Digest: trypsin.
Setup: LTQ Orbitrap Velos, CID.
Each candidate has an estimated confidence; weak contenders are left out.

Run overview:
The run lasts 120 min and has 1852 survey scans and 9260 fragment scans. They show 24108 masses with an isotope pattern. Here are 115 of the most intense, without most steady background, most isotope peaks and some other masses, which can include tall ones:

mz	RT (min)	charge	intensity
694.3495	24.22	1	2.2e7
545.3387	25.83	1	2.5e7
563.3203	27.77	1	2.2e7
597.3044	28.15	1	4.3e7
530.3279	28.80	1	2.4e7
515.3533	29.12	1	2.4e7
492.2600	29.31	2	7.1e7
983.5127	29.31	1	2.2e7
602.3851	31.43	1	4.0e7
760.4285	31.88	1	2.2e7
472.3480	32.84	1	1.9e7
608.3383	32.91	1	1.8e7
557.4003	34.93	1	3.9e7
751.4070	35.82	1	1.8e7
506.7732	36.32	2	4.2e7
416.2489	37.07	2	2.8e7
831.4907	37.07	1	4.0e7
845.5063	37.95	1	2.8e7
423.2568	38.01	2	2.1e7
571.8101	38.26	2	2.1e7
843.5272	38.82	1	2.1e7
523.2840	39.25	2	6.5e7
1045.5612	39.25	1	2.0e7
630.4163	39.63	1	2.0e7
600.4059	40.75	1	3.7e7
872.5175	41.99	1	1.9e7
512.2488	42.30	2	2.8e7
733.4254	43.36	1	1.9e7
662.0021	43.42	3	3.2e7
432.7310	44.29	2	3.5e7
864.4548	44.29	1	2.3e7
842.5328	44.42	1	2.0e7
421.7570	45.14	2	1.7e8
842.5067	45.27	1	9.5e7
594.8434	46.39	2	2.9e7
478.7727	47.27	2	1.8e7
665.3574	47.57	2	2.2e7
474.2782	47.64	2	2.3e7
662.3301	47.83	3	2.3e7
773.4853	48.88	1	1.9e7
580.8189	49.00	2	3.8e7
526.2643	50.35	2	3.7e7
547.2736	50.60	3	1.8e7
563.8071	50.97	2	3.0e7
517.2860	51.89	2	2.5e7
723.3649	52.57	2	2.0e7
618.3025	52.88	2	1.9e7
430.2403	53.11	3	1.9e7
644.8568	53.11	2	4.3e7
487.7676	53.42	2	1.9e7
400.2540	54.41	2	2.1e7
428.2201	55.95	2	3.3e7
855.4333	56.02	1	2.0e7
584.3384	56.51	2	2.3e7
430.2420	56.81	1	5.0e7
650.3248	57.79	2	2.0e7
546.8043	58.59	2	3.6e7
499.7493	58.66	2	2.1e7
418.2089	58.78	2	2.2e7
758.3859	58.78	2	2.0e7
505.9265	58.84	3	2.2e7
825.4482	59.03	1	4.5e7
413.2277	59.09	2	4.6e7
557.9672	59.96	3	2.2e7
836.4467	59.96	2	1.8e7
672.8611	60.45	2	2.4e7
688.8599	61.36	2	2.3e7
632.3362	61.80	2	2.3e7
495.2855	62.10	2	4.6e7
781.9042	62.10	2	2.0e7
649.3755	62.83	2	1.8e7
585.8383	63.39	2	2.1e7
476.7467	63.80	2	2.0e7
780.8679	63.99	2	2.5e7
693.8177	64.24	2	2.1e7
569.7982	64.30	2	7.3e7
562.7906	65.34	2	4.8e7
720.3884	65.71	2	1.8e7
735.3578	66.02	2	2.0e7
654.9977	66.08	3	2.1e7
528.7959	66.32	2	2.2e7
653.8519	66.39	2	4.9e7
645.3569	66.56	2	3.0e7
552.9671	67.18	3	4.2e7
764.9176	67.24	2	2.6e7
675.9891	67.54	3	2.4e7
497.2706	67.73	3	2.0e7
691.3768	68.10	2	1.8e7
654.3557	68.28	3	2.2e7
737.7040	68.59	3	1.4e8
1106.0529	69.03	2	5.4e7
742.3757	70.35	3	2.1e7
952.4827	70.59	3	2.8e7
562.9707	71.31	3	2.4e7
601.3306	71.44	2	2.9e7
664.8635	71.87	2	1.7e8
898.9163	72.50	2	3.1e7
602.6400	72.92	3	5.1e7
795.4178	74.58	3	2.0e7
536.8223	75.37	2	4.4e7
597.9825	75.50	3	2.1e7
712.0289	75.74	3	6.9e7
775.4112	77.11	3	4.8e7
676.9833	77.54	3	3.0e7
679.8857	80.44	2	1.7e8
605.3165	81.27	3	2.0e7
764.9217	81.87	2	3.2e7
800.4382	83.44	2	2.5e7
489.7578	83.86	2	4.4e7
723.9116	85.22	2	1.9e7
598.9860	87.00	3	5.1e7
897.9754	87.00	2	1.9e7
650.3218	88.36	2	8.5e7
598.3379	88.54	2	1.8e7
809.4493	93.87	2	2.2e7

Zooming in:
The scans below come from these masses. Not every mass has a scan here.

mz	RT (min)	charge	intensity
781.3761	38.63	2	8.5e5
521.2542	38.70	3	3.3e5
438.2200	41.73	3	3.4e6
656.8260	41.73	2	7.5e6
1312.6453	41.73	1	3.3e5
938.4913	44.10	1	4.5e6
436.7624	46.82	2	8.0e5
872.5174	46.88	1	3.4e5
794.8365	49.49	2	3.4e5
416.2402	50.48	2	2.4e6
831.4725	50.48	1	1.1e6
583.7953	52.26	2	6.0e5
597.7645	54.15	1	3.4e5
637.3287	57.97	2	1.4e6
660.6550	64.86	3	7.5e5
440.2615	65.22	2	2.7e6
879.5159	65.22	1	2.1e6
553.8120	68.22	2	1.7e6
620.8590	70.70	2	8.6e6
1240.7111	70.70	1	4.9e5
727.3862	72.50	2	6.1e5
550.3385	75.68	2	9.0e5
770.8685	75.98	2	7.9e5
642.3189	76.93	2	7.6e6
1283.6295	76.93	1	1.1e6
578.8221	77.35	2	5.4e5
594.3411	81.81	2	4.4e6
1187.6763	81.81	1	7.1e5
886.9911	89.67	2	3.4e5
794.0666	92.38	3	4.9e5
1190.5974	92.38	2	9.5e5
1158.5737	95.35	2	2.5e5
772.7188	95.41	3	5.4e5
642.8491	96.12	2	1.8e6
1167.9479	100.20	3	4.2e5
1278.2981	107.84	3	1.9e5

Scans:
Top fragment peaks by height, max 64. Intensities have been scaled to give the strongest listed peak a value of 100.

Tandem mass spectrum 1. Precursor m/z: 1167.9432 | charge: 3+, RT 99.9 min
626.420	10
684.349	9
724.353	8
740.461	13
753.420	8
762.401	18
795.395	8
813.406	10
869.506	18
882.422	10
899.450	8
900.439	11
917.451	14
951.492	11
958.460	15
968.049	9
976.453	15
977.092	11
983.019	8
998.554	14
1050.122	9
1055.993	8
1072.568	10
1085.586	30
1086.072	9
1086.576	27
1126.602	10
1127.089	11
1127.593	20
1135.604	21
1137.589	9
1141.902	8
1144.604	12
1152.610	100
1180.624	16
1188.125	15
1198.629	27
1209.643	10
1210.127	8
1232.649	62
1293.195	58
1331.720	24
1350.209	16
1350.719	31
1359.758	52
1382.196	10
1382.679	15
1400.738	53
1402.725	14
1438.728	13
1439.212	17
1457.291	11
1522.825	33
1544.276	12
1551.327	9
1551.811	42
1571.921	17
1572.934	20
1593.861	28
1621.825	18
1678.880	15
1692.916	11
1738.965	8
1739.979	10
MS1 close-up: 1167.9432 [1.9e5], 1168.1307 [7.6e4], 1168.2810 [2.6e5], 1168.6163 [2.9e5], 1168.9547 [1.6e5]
Marked peaks:
mz,ion
626.420,y6
684.349,b7-H2O
740.461,y7
869.506,y8
899.450,b9-H2O
900.439,b9-NH3
917.451,b9
983.019,y18²⁺
998.554,y9
1085.586,y10
1086.072,b21²⁺
1126.602,b22-H2O²⁺
1127.089,b22-NH3²⁺
1127.593,b11
1135.604,b22²⁺
1152.610,y21²⁺
1180.624,b12-H2O
1188.125,y22²⁺
1198.629,b12
1232.649,y11
1293.195,y24²⁺
1331.720,y12
1350.209,y25²⁺
1350.719,y25²⁺+i
1400.738,y26²⁺
1438.728,b27²⁺
1457.291,y27²⁺
1551.327,y29²⁺
1551.811,y14
1621.825,b31²⁺
ID: IGTESTITNPLAPEIKGQ[Deamidated]VGYVFSEENPLGVIK - highly likely

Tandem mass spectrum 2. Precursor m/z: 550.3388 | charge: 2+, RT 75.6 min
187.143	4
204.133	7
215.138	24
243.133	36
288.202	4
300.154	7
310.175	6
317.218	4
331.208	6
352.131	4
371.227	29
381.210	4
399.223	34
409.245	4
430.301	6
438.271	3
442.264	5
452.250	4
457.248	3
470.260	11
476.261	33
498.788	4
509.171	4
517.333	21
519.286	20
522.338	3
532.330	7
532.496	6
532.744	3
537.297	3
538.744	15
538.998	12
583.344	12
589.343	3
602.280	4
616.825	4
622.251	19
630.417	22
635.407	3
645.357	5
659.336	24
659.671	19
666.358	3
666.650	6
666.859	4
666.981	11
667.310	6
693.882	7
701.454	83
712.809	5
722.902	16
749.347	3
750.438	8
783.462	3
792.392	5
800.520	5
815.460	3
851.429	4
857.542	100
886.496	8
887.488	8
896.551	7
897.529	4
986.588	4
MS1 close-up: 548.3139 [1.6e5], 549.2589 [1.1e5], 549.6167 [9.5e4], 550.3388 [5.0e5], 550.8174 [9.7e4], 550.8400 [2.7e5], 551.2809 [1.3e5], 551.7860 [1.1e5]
Marked peaks:
mz,ion
204.133,y2
215.138,a2
243.133,b2
300.154,b3
317.218,y3
371.227,a4
381.210,b4-H2O
399.223,b4
430.301,y4
442.264,a5
452.250,b5-H2O
470.260,b5
517.333,y5
583.344,b6
630.417,y6
701.454,y7
783.462,b8
800.520,y8
857.542,y9
896.551,b9
986.588,y10
ID: LEGVALSLLGK - almost certain

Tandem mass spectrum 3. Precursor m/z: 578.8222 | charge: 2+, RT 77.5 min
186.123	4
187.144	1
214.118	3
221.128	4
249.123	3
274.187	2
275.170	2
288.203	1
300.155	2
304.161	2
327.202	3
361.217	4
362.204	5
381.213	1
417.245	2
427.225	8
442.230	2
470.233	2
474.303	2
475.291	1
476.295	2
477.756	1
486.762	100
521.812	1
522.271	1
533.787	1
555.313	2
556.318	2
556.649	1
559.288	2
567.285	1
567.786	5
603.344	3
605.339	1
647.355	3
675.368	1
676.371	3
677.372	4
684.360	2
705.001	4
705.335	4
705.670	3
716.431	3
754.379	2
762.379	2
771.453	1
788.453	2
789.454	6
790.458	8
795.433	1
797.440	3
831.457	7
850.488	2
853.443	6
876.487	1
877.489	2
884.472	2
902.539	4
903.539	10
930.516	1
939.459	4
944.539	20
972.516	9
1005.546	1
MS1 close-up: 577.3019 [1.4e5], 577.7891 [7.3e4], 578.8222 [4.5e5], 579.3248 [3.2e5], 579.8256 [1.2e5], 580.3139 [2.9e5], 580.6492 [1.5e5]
Marked peaks:
mz,ion
304.161,y2
417.245,y3
477.756,y8-H2O²⁺
486.762,y8²⁺
647.355,y5
762.379,y6
972.516,y8
ID: IAPIDMVLQ[Deamidated]R - almost certain

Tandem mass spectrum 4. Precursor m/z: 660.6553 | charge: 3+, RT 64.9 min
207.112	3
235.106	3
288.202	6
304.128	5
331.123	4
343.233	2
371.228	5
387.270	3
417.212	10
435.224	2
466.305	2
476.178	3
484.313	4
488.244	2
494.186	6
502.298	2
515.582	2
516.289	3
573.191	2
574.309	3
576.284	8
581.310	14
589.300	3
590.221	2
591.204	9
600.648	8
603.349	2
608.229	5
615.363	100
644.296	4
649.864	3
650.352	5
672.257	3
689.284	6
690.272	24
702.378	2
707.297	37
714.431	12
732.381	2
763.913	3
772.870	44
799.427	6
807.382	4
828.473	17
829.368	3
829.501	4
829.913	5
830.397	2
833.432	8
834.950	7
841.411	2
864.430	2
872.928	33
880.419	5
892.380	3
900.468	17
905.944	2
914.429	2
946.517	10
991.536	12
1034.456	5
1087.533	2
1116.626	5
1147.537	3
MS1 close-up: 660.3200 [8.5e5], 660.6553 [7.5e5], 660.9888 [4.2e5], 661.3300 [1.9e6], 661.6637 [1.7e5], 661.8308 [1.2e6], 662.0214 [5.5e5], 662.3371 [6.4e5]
Marked peaks:
mz,ion
207.112,a2
235.106,b2
304.128,b3-H2O
417.212,b4-H2O
435.224,b4
516.289,y9²⁺
650.352,y6
772.870,y14²⁺
872.928,y16²⁺
ID: SFSLPDDADPQRVTATMK as its M+1 isotope - about even

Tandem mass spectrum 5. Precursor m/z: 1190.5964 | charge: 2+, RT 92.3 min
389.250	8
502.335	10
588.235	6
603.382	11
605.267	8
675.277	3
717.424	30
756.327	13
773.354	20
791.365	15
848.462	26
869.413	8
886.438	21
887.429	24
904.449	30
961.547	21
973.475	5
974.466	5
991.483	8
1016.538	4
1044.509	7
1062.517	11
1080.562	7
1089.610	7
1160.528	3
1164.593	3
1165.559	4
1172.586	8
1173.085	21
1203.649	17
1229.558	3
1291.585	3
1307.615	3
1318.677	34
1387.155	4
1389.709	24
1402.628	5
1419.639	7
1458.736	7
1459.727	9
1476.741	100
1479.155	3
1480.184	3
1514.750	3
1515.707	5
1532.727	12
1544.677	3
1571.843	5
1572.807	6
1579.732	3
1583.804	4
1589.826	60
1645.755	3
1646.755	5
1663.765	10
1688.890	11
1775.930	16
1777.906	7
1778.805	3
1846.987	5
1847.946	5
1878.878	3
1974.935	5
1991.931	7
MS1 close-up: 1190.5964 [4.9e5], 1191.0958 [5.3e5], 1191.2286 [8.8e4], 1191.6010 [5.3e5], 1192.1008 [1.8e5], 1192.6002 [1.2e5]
Marked peaks:
mz,ion
389.250,y3
502.335,y4
588.235,b6-NH3
603.382,y5
605.267,b6
675.277,b7-NH3
717.424,y6
773.354,b8-H2O
791.365,b8
848.462,y7
886.438,b9-H2O
887.429,b9-NH3
904.449,b9
961.547,y8
973.475,b10-H2O
974.466,b10-NH3
991.483,b10
1016.538,y19²⁺
1044.509,b11-H2O
1062.517,b11
1080.562,y20²⁺
1089.610,y9
1160.528,b12-NH3
1203.649,y10
1291.585,b13
1318.677,y11
1389.709,y12
1402.628,b14-NH3
1419.639,b14
1458.736,y13-H2O
1459.727,y13-NH3
1476.741,y13
1515.707,b15-NH3
1532.727,b15
1572.807,y14-NH3
1589.826,y14
1645.755,b16-H2O
1646.755,b16-NH3
1663.765,b16
1688.890,y15
1775.930,y16
1878.878,b18
1974.935,b19-NH3
1991.931,b19
ID: GYQANASVISADNQLMNTLLTR - almost certain

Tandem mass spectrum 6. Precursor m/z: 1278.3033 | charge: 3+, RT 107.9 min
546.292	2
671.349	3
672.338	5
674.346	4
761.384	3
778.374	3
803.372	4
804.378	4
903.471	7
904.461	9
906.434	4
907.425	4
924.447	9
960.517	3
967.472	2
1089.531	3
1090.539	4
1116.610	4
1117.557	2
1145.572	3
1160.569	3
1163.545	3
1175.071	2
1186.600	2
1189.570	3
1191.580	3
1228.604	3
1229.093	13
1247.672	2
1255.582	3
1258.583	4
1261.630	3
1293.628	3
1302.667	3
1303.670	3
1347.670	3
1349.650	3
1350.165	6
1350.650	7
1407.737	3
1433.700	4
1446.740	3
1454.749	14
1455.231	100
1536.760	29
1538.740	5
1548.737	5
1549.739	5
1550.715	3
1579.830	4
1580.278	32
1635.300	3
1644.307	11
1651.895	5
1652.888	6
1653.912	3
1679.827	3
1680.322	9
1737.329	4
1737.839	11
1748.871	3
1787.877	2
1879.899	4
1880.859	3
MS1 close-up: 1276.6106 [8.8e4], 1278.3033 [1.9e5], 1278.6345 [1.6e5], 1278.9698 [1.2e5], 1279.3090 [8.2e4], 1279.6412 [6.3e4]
Marked peaks:
mz,ion
546.292,b5
674.346,b6
761.384,b7
906.434,b8-H2O
907.425,b8-NH3
924.447,b8
1117.557,b10-NH3
1191.580,y22-H2O²⁺
1229.093,y23²⁺
1247.672,b11
1293.628,y24²⁺
1350.165,y25²⁺
1455.231,y27²⁺
1536.760,y28²⁺
1580.278,y29²⁺
1635.300,y30-H2O²⁺
1644.307,y30²⁺
1679.827,y31²⁺
1680.322,y31²⁺+i
1737.329,y32²⁺
1737.839,y32²⁺+i
ID: LFVDAQSYPLLEGAEVDYVENLYGSGFAIKN[Deamidated]PNAK - less likely or LFVDAQSYPLLEGAEVDYVENLYGSGFAIKNPN[Deamidated]AK - less likely or LFVDAQSYPLLEGAEVDYVEN[Deamidated]LYGSGFAIKNPNAK - less likely

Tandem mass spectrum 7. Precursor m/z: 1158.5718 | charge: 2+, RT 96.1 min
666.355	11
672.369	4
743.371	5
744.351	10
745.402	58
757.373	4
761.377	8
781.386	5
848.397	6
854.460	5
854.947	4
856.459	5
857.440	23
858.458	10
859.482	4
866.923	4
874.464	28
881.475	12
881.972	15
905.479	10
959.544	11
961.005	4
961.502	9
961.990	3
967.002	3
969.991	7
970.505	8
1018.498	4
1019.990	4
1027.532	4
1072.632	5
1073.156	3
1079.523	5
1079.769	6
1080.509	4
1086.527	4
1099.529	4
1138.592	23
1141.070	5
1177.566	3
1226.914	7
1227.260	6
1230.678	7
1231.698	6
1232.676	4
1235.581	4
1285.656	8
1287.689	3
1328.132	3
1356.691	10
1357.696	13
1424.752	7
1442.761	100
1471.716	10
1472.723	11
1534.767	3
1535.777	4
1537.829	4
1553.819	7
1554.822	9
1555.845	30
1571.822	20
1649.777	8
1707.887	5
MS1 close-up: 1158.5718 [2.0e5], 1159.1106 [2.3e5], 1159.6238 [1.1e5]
Marked peaks:
mz,ion
666.355,y5
781.386,y6
905.479,y15²⁺
961.005,y16-H2O²⁺
961.502,y16-NH3²⁺
969.991,y16²⁺
1018.498,y17-H2O²⁺
1027.532,y17²⁺
1138.592,y9
1177.566,b10
1285.656,y10
1356.691,y11
1357.696,y11+i
1471.716,y12
1472.723,y12+i
1534.767,b13
1535.777,b13+i
1649.777,b14
ID: FNDEPLKDAFPFIDQISYR as its M+1 isotope - almost certain

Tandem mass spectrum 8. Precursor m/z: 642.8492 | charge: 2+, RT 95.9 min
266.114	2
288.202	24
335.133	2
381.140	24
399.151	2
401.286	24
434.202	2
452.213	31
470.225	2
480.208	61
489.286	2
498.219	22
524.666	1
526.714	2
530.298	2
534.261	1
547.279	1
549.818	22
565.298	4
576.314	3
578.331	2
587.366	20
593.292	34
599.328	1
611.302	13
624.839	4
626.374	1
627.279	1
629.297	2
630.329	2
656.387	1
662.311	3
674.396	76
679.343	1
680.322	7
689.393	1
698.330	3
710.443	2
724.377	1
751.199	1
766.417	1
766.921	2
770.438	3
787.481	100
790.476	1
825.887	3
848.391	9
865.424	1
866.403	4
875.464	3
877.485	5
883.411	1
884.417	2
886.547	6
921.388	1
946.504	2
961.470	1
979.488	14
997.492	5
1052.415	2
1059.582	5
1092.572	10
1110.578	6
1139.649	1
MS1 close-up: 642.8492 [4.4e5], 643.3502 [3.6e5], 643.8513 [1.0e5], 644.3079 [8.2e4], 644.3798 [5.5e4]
Marked peaks:
mz,ion
266.114,b3-H2O
288.202,y2
381.140,b4-H2O
399.151,b4
401.286,y3
470.225,a5
480.208,b5-H2O
498.219,b5
549.818,y9²⁺
578.331,y10²⁺
587.366,y4
593.292,b6-H2O
611.302,b6
656.387,y5-H2O
674.396,y5
680.322,b7-H2O
698.330,b7
787.481,y6
866.403,b8-H2O
884.417,b8
886.547,y7
979.488,b9-H2O
997.492,b9
1092.572,b10-H2O
1110.578,b10
ID: EGPDVISWLIR - almost certain

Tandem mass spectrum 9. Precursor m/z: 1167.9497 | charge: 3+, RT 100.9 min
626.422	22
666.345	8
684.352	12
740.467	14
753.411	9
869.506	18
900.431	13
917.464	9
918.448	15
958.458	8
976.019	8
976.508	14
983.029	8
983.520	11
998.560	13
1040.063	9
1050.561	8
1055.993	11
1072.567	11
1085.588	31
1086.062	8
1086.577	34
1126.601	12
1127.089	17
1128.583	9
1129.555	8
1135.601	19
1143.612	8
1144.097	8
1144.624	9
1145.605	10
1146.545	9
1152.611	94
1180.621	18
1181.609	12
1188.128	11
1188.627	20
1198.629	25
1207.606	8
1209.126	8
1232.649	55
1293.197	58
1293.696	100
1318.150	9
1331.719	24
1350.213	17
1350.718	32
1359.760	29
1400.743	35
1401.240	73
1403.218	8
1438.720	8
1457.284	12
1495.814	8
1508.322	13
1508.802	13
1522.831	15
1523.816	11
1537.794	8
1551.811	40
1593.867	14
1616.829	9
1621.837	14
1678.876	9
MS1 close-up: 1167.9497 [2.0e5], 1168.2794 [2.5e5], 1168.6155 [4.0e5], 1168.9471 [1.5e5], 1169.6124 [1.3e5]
The same precursor as scan 1. Recurring here: that scan's y14, y18²⁺, y21²⁺, y22²⁺, y24²⁺, y25²⁺, y26²⁺ and y27²⁺.
Marked peaks:
mz,ion
626.422,y6
684.352,b7-H2O
740.467,y7
869.506,y8
900.431,b9-NH3
917.464,b9
976.019,b19²⁺
983.029,y18²⁺
998.560,y9
1085.588,y10
1086.062,b21²⁺
1126.601,b22-H2O²⁺
1127.089,b22-NH3²⁺
1135.601,b22²⁺
1143.612,y21-H2O²⁺
1144.097,y21-NH3²⁺
1152.611,y21²⁺
1180.621,b12-H2O
1181.609,b12-NH3
1188.128,y22²⁺
1188.627,y22²⁺+i
1198.629,b12
1209.126,b23²⁺
1232.649,y11
1293.197,y24²⁺
1293.696,y24²⁺+i
1331.719,y12
1350.213,y25²⁺
1350.718,y25²⁺+i
1400.743,y26²⁺
1401.240,y26²⁺+i
1438.720,b27²⁺
1457.284,y27²⁺
1537.794,b15
1551.811,y14
1621.837,b31²⁺
ID: IGTESTITNPLAPEIKGQ[Deamidated]VGYVFSEENPLGVIK - highly likely

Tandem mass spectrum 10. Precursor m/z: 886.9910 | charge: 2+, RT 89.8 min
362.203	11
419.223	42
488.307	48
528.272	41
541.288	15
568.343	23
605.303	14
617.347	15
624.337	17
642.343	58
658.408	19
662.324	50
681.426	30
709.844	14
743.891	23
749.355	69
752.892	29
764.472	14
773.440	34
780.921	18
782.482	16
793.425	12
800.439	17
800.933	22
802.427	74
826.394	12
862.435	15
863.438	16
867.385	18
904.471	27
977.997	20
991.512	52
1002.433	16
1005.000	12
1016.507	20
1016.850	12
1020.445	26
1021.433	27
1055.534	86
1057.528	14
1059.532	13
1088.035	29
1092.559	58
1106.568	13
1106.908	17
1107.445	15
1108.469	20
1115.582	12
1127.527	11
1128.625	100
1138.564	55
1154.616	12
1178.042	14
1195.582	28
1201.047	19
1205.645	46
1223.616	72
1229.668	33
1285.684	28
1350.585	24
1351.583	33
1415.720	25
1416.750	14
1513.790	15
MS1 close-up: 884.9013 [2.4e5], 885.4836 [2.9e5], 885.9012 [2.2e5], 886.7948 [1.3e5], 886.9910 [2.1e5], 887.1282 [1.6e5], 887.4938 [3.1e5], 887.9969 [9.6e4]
Marked peaks:
mz,ion
488.307,y4
568.343,b5
658.408,y6
681.426,b6
764.472,b7-H2O
773.440,y7
780.921,y14²⁺
782.482,b7
904.471,y8
991.512,y9
1092.559,y10
1115.582,b10
1205.645,y11
1285.684,b12
1513.790,b14
ID: IVNQLLTSMDGIEVLK - almost certain

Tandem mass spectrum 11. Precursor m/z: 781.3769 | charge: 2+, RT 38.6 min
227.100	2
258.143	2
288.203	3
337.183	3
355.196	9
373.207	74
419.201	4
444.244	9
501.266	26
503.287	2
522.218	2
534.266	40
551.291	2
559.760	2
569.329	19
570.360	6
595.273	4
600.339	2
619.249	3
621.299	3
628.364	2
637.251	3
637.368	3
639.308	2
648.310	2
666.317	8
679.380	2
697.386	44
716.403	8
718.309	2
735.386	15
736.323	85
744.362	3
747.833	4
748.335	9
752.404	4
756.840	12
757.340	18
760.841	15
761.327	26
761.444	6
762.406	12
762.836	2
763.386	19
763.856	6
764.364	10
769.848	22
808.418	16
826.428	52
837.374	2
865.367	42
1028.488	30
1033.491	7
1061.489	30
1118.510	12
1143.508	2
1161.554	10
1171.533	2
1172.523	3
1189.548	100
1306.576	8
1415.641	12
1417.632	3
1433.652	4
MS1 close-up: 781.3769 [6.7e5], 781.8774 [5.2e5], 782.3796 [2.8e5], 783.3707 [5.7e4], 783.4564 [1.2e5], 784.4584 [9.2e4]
Marked peaks:
mz,ion
227.100,internal EP
258.143,y2-H2O
355.196,y3-H2O
373.207,y3
444.244,y4
501.266,y5
534.266,b4
559.760,b10²⁺
595.273,b11²⁺
600.339,y6
621.299,b5
679.380,y7-H2O
697.386,y7
718.309,b6-H2O
736.323,b6
808.418,y8-H2O
826.428,y8
837.374,a7
865.367,b7
1028.488,y10
1033.491,a9
1061.489,b9
1118.510,b10
1143.508,y11
1161.554,a11
1171.533,b11-H2O
1172.523,b11-NH3
1189.548,b11
1306.576,y12
1415.641,b13
ID: VRYDSDEPVGAPEK - almost certain

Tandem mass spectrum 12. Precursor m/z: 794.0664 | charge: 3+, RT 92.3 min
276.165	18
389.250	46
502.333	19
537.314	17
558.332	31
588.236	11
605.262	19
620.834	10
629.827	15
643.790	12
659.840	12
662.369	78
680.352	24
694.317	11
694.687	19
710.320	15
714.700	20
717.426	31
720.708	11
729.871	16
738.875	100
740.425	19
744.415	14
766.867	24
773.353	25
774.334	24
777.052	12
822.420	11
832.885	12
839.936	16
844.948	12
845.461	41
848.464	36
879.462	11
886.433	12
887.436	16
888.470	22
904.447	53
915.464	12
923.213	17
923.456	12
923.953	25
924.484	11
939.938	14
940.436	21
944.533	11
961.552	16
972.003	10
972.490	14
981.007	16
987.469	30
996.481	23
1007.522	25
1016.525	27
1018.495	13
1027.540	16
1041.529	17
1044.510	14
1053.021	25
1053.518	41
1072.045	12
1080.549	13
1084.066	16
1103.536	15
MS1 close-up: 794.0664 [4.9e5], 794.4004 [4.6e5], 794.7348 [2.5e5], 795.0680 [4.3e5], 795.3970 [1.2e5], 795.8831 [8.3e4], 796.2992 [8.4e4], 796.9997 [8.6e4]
Same neutral mass as scan 5, in a different charge state and at about the same time. Shared peaks include scan 5's b9, y3, y4, y6, y7, y8, y19²⁺ and y20²⁺.
Marked peaks:
mz,ion
276.165,y2
389.250,y3
502.333,y4
588.236,b6-NH3
605.262,b6
659.840,y11²⁺
717.426,y6
720.708,y20³⁺
729.871,y13-H2O²⁺
738.875,y13²⁺
773.353,b8-H2O
774.334,b8-NH3
844.948,y15²⁺
848.464,y7
879.462,y16-H2O²⁺
886.433,b9-H2O
888.470,y16²⁺
904.447,b9
915.464,y17-NH3²⁺
961.552,y8
972.003,y18-H2O²⁺
972.490,y18-NH3²⁺
981.007,y18²⁺
1007.522,y19-H2O²⁺
1016.525,y19²⁺
1044.510,b11-H2O
1072.045,y20-NH3²⁺
1080.549,y20²⁺
ID: GYQANASVISADNQLMNTLLTR - almost certain

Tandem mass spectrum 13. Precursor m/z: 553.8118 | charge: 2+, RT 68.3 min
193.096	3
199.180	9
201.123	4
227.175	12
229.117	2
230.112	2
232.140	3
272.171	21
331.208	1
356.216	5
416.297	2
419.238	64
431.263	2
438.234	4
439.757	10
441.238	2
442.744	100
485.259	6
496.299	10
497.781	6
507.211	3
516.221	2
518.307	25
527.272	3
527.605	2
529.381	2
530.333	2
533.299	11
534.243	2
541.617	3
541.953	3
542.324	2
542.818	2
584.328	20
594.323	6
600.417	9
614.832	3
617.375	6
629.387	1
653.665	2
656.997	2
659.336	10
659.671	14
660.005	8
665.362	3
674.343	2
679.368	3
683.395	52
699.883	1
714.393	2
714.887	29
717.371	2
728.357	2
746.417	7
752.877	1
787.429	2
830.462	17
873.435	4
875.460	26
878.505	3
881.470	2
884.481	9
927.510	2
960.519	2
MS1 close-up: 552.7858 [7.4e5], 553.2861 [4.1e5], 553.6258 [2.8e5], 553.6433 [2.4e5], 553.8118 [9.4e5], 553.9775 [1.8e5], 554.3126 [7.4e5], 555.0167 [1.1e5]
Marked peaks:
mz,ion
201.123,a2
229.117,b2
416.297,y3
439.757,y7²⁺
496.299,y8²⁺
507.211,b4
529.381,y4
600.417,y5
878.505,y7
960.519,b8
ID: DLYDALLRK - highly likely

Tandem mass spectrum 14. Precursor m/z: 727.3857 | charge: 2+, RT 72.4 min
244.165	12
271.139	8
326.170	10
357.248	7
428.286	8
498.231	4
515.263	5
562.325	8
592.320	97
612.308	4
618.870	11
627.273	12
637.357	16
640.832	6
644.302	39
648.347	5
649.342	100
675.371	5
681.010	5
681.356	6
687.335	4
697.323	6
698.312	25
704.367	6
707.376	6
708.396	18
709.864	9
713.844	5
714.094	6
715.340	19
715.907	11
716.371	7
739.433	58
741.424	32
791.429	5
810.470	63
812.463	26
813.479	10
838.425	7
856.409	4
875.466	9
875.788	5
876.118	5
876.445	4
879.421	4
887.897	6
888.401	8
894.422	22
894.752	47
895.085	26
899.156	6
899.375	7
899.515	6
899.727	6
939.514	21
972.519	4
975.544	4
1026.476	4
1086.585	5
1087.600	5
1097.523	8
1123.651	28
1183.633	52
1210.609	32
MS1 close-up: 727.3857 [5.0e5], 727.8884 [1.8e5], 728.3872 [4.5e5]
Marked peaks:
mz,ion
244.165,y2
271.139,b3
357.248,y3
428.286,y4
498.231,b5-NH3
515.263,b5
592.320,y11²⁺
627.273,b6-NH3
640.832,y12-NH3²⁺
644.302,b6
649.342,y12²⁺
697.323,b7-H2O
698.312,b7-NH3
715.340,b7
739.433,y7
810.470,y8
939.514,y9
1086.585,y10
1097.523,b11
1183.633,y11
1210.609,b12
ID: GVNPFEAPDVALPK - almost certain

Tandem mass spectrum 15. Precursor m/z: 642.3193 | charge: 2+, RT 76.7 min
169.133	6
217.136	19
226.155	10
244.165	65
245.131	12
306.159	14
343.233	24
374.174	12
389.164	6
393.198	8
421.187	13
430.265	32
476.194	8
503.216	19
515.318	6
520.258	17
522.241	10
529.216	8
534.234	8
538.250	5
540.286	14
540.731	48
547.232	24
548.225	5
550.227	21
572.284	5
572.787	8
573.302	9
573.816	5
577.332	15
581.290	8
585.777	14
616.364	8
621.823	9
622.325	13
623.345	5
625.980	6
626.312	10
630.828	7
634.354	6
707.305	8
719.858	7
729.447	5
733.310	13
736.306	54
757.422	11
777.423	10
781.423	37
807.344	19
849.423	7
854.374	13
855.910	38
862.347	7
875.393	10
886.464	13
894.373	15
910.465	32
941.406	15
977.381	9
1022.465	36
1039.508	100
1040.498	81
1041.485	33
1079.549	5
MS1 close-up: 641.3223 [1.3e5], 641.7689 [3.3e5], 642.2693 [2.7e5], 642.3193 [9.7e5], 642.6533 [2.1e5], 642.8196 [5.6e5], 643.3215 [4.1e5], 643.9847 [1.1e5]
Marked peaks:
mz,ion
217.136,a2
226.155,y2-H2O
244.165,y2
245.131,b2
343.233,y3
374.174,b3
430.265,y4
503.216,b4
520.258,y9²⁺
577.332,y5
585.777,y10²⁺
634.354,y6
707.305,b6
781.423,y7
854.374,b7
910.465,y8
941.406,b8
1022.465,b9-H2O
1039.508,y9
ID: LMEEFGFSVPK - almost certain

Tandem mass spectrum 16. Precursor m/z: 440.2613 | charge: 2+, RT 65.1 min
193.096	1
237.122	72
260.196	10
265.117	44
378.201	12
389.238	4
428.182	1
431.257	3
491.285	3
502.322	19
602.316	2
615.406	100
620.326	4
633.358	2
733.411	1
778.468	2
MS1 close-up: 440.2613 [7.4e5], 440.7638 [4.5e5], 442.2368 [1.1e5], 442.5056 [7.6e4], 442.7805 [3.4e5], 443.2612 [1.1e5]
Marked peaks:
mz,ion
237.122,a2
260.196,y2
265.117,b2
378.201,b3
389.238,y3
431.257,p-H2O²⁺
491.285,b4
502.322,y4
602.316,b5-H2O
615.406,y5
620.326,b5
733.411,b6
778.468,y6
ID: TYLLELK - almost certain

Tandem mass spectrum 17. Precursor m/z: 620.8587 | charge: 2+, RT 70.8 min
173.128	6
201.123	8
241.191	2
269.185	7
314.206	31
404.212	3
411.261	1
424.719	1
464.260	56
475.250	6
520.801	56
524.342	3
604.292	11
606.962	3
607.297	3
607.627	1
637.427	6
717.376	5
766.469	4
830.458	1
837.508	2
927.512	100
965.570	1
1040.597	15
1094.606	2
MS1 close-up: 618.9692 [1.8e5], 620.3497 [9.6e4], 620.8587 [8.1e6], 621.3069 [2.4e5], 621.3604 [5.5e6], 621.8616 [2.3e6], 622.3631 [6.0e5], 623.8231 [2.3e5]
Marked peaks:
mz,ion
173.128,a2
201.123,b2
314.206,b3
404.212,y3
411.261,b4
464.260,y8²⁺
475.250,y4
520.801,y9²⁺
524.342,b5
604.292,y5
637.427,b6
717.376,y6
766.469,b7
830.458,y7
837.508,b8
927.512,y8
965.570,b9
1040.597,y9
1094.606,b10
ID: SILPLIEAQEK - almost certain

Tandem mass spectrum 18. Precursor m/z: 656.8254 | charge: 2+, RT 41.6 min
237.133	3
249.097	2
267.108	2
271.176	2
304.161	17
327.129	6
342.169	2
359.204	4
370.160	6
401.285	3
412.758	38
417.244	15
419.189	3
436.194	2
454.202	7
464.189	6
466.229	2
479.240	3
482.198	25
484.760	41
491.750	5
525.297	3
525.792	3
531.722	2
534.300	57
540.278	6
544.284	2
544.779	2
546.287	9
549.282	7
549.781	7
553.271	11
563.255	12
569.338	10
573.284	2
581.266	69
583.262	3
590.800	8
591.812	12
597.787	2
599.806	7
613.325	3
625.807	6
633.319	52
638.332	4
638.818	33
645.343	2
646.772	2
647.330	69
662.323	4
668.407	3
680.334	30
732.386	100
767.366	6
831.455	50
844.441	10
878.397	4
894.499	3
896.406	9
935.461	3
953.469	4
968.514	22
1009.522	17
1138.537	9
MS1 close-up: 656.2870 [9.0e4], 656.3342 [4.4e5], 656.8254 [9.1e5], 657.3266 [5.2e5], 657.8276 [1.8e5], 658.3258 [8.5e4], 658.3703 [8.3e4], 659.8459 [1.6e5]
Marked peaks:
mz,ion
237.133,internal HV
249.097,internal EH-H2O
267.108,internal EH
304.161,y2
327.129,b4-H2O
417.244,y3
454.202,a5
464.189,b5-H2O
482.198,b5
484.760,y8²⁺
540.278,y9-H2O²⁺
546.287,y4
549.282,y9²⁺
549.781,y9²⁺+i
553.271,a6
563.255,b6-H2O
581.266,b6
590.800,y10-H2O²⁺
599.806,y10²⁺
633.319,y5
662.323,b7-H2O
680.334,b7
732.386,y6
767.366,b8
831.455,y7
878.397,b9-H2O
896.406,b9
968.514,y8
1138.537,b11
ID: GGTEHVVSEIER - almost certain

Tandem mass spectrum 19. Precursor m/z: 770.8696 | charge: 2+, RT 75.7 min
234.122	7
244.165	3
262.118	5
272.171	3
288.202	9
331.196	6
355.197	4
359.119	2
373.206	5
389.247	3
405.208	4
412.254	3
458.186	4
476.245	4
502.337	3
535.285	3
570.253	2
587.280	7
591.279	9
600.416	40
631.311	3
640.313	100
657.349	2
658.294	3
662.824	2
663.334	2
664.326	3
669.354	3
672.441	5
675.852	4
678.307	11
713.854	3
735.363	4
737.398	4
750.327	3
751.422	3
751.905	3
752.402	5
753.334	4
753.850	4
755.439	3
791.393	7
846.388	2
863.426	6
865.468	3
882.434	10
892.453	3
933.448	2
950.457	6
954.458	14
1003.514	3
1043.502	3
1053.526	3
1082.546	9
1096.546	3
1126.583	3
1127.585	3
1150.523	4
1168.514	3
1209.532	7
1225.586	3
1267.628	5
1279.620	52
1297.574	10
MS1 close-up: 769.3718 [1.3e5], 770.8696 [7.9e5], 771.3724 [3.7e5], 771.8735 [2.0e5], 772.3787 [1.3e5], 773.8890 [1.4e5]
Marked peaks:
mz,ion
244.165,y2
331.196,y3
359.119,b3
458.186,b4
535.285,y5
640.313,y12-NH3²⁺
658.294,b6
664.326,y6
735.363,y7
882.434,y8
1082.546,y10
1209.532,b11
1279.620,y12-NH3
ID: NEDVSIFAEGFSPK as its M+1 isotope - almost certain

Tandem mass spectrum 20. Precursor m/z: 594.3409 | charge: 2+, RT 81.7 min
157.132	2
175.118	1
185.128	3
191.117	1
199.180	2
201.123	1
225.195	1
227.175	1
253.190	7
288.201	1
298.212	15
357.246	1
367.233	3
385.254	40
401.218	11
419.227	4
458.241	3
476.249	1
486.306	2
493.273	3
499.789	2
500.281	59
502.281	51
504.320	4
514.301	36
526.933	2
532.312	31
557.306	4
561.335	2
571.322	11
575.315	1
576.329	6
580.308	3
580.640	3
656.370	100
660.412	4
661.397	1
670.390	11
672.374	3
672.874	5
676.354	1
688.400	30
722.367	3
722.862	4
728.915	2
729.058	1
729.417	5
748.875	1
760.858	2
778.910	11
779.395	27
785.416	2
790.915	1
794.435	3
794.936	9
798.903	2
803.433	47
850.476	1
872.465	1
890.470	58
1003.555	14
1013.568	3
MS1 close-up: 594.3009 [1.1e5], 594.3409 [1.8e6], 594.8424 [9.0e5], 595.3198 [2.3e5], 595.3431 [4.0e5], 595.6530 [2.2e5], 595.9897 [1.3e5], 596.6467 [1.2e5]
Marked peaks:
mz,ion
157.132,a2
175.118,y1
185.128,b2
199.180,internal LI-CO
201.123,internal IS
227.175,internal LI
288.201,y2
298.212,b3
367.233,b4-H2O
385.254,y3
493.273,y9-H2O²⁺
500.281,y4
502.281,y9²⁺
514.301,b5-H2O
532.312,b5
571.322,b6-H2O
656.370,y6
670.390,b7-H2O
688.400,b7
785.416,b8-H2O
803.433,b8
872.465,y8-H2O
890.470,y8
1003.555,y9
1013.568,b10
ID: ALISFGVDPLR - almost certain

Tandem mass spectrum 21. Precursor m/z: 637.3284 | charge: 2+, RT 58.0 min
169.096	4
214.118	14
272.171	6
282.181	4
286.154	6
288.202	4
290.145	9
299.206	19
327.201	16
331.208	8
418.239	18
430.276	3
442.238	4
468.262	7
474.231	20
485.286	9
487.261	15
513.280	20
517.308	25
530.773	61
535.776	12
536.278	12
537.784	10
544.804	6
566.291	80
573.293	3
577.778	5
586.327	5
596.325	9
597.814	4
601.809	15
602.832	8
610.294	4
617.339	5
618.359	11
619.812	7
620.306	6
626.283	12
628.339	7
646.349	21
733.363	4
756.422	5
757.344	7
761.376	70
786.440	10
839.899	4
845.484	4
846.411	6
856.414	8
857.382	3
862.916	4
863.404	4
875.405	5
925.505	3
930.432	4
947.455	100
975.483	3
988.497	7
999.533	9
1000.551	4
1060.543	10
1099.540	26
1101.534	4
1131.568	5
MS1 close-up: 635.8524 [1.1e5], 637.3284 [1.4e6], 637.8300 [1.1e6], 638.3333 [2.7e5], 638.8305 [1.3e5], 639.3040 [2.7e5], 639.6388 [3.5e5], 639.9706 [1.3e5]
Marked peaks:
mz,ion
214.118,b3
290.145,y2
299.206,a4
327.201,b4
418.239,y3
474.231,y7²⁺
485.286,a5
513.280,b5
517.308,y4
530.773,y8²⁺
566.291,y9²⁺
601.809,y10²⁺
610.294,b6-H2O
628.339,y5-H2O
646.349,y5
757.344,b7
761.376,y6
856.414,b8
930.432,y7-NH3
947.455,y7
1060.543,y8
1099.540,b10
1131.568,y9
ID: AAALWDEVKDR - almost certain

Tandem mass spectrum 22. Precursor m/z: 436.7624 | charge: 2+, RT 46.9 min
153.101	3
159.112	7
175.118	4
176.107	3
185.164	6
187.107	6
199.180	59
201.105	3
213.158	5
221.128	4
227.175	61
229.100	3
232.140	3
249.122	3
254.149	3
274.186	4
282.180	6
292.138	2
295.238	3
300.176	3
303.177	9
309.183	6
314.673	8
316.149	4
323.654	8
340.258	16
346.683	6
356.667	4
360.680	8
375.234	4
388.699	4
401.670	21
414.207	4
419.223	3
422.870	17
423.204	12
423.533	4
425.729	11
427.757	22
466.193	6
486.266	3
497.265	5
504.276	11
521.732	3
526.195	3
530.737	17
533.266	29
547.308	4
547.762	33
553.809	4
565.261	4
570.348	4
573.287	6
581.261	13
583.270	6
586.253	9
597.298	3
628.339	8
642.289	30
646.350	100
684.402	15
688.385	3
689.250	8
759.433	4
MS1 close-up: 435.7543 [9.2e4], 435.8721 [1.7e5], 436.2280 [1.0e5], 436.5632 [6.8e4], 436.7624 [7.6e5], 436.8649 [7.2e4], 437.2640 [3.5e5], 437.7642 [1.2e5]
Marked peaks:
mz,ion
175.118,y1
199.180,a2
227.175,b2
232.140,y2
303.177,y3
314.673,y6-H2O²⁺
340.258,b3
414.207,y4-H2O
427.757,p-H2O²⁺
533.266,y5
570.348,b5
628.339,y6-H2O
646.350,y6
759.433,y7
ID: ILLTEAGR - highly likely

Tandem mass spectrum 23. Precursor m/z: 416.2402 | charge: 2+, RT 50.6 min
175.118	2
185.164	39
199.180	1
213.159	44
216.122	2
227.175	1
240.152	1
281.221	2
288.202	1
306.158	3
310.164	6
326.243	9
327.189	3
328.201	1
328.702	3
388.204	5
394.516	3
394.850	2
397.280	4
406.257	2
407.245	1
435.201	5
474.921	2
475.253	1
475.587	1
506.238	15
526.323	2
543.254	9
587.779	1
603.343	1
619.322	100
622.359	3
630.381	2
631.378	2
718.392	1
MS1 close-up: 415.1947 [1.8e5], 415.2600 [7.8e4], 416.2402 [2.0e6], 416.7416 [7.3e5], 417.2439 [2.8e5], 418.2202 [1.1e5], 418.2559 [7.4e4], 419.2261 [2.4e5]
Marked peaks:
mz,ion
175.118,y1
185.164,a2
213.159,b2
306.158,y2
310.164,y5²⁺
326.243,b3
397.280,b4
435.201,y3
506.238,y4
526.323,b5
619.322,y5
718.392,y6
ID: IVIAEMR - almost certain

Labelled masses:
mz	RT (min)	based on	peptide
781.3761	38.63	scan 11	VRYDSDEPVGAPEK
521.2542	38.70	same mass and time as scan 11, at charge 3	VRYDSDEPVGAPEK
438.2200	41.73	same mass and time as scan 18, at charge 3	GGTEHVVSEIER
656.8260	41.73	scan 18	GGTEHVVSEIER
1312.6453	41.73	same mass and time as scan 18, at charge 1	GGTEHVVSEIER
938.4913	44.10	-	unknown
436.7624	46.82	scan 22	ILLTEAGR
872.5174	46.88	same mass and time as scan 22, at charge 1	ILLTEAGR
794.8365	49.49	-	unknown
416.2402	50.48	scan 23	IVIAEMR
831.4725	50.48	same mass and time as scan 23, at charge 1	IVIAEMR
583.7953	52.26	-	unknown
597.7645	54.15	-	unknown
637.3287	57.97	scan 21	AAALWDEVKDR
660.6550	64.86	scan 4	SFSLPDDADPQRVTATMK as its M+1 isotope (uncertain)
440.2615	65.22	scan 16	TYLLELK
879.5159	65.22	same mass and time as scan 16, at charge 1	TYLLELK
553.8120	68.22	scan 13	DLYDALLRK
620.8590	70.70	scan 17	SILPLIEAQEK
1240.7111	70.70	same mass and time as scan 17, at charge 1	SILPLIEAQEK
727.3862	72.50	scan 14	GVNPFEAPDVALPK
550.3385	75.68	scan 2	LEGVALSLLGK
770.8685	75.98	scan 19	NEDVSIFAEGFSPK as its M+1 isotope
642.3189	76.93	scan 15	LMEEFGFSVPK
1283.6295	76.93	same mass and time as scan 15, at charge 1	LMEEFGFSVPK
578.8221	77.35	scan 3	IAPIDMVLQ[Deamidated]R
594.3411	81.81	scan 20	ALISFGVDPLR
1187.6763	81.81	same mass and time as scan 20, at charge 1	ALISFGVDPLR
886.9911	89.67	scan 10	IVNQLLTSMDGIEVLK
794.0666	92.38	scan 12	GYQANASVISADNQLMNTLLTR
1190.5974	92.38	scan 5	GYQANASVISADNQLMNTLLTR
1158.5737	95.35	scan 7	FNDEPLKDAFPFIDQISYR as its M+1 isotope
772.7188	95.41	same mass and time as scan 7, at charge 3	FNDEPLKDAFPFIDQISYR as its M+1 isotope
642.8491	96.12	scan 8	EGPDVISWLIR
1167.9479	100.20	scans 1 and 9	IGTESTITNPLAPEIKGQ[Deamidated]VGYVFSEENPLGVIK
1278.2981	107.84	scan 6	LFVDAQSYPLLEGAEVDYVENLYGSGFAIKN[Deamidated]PNAK (only a guess)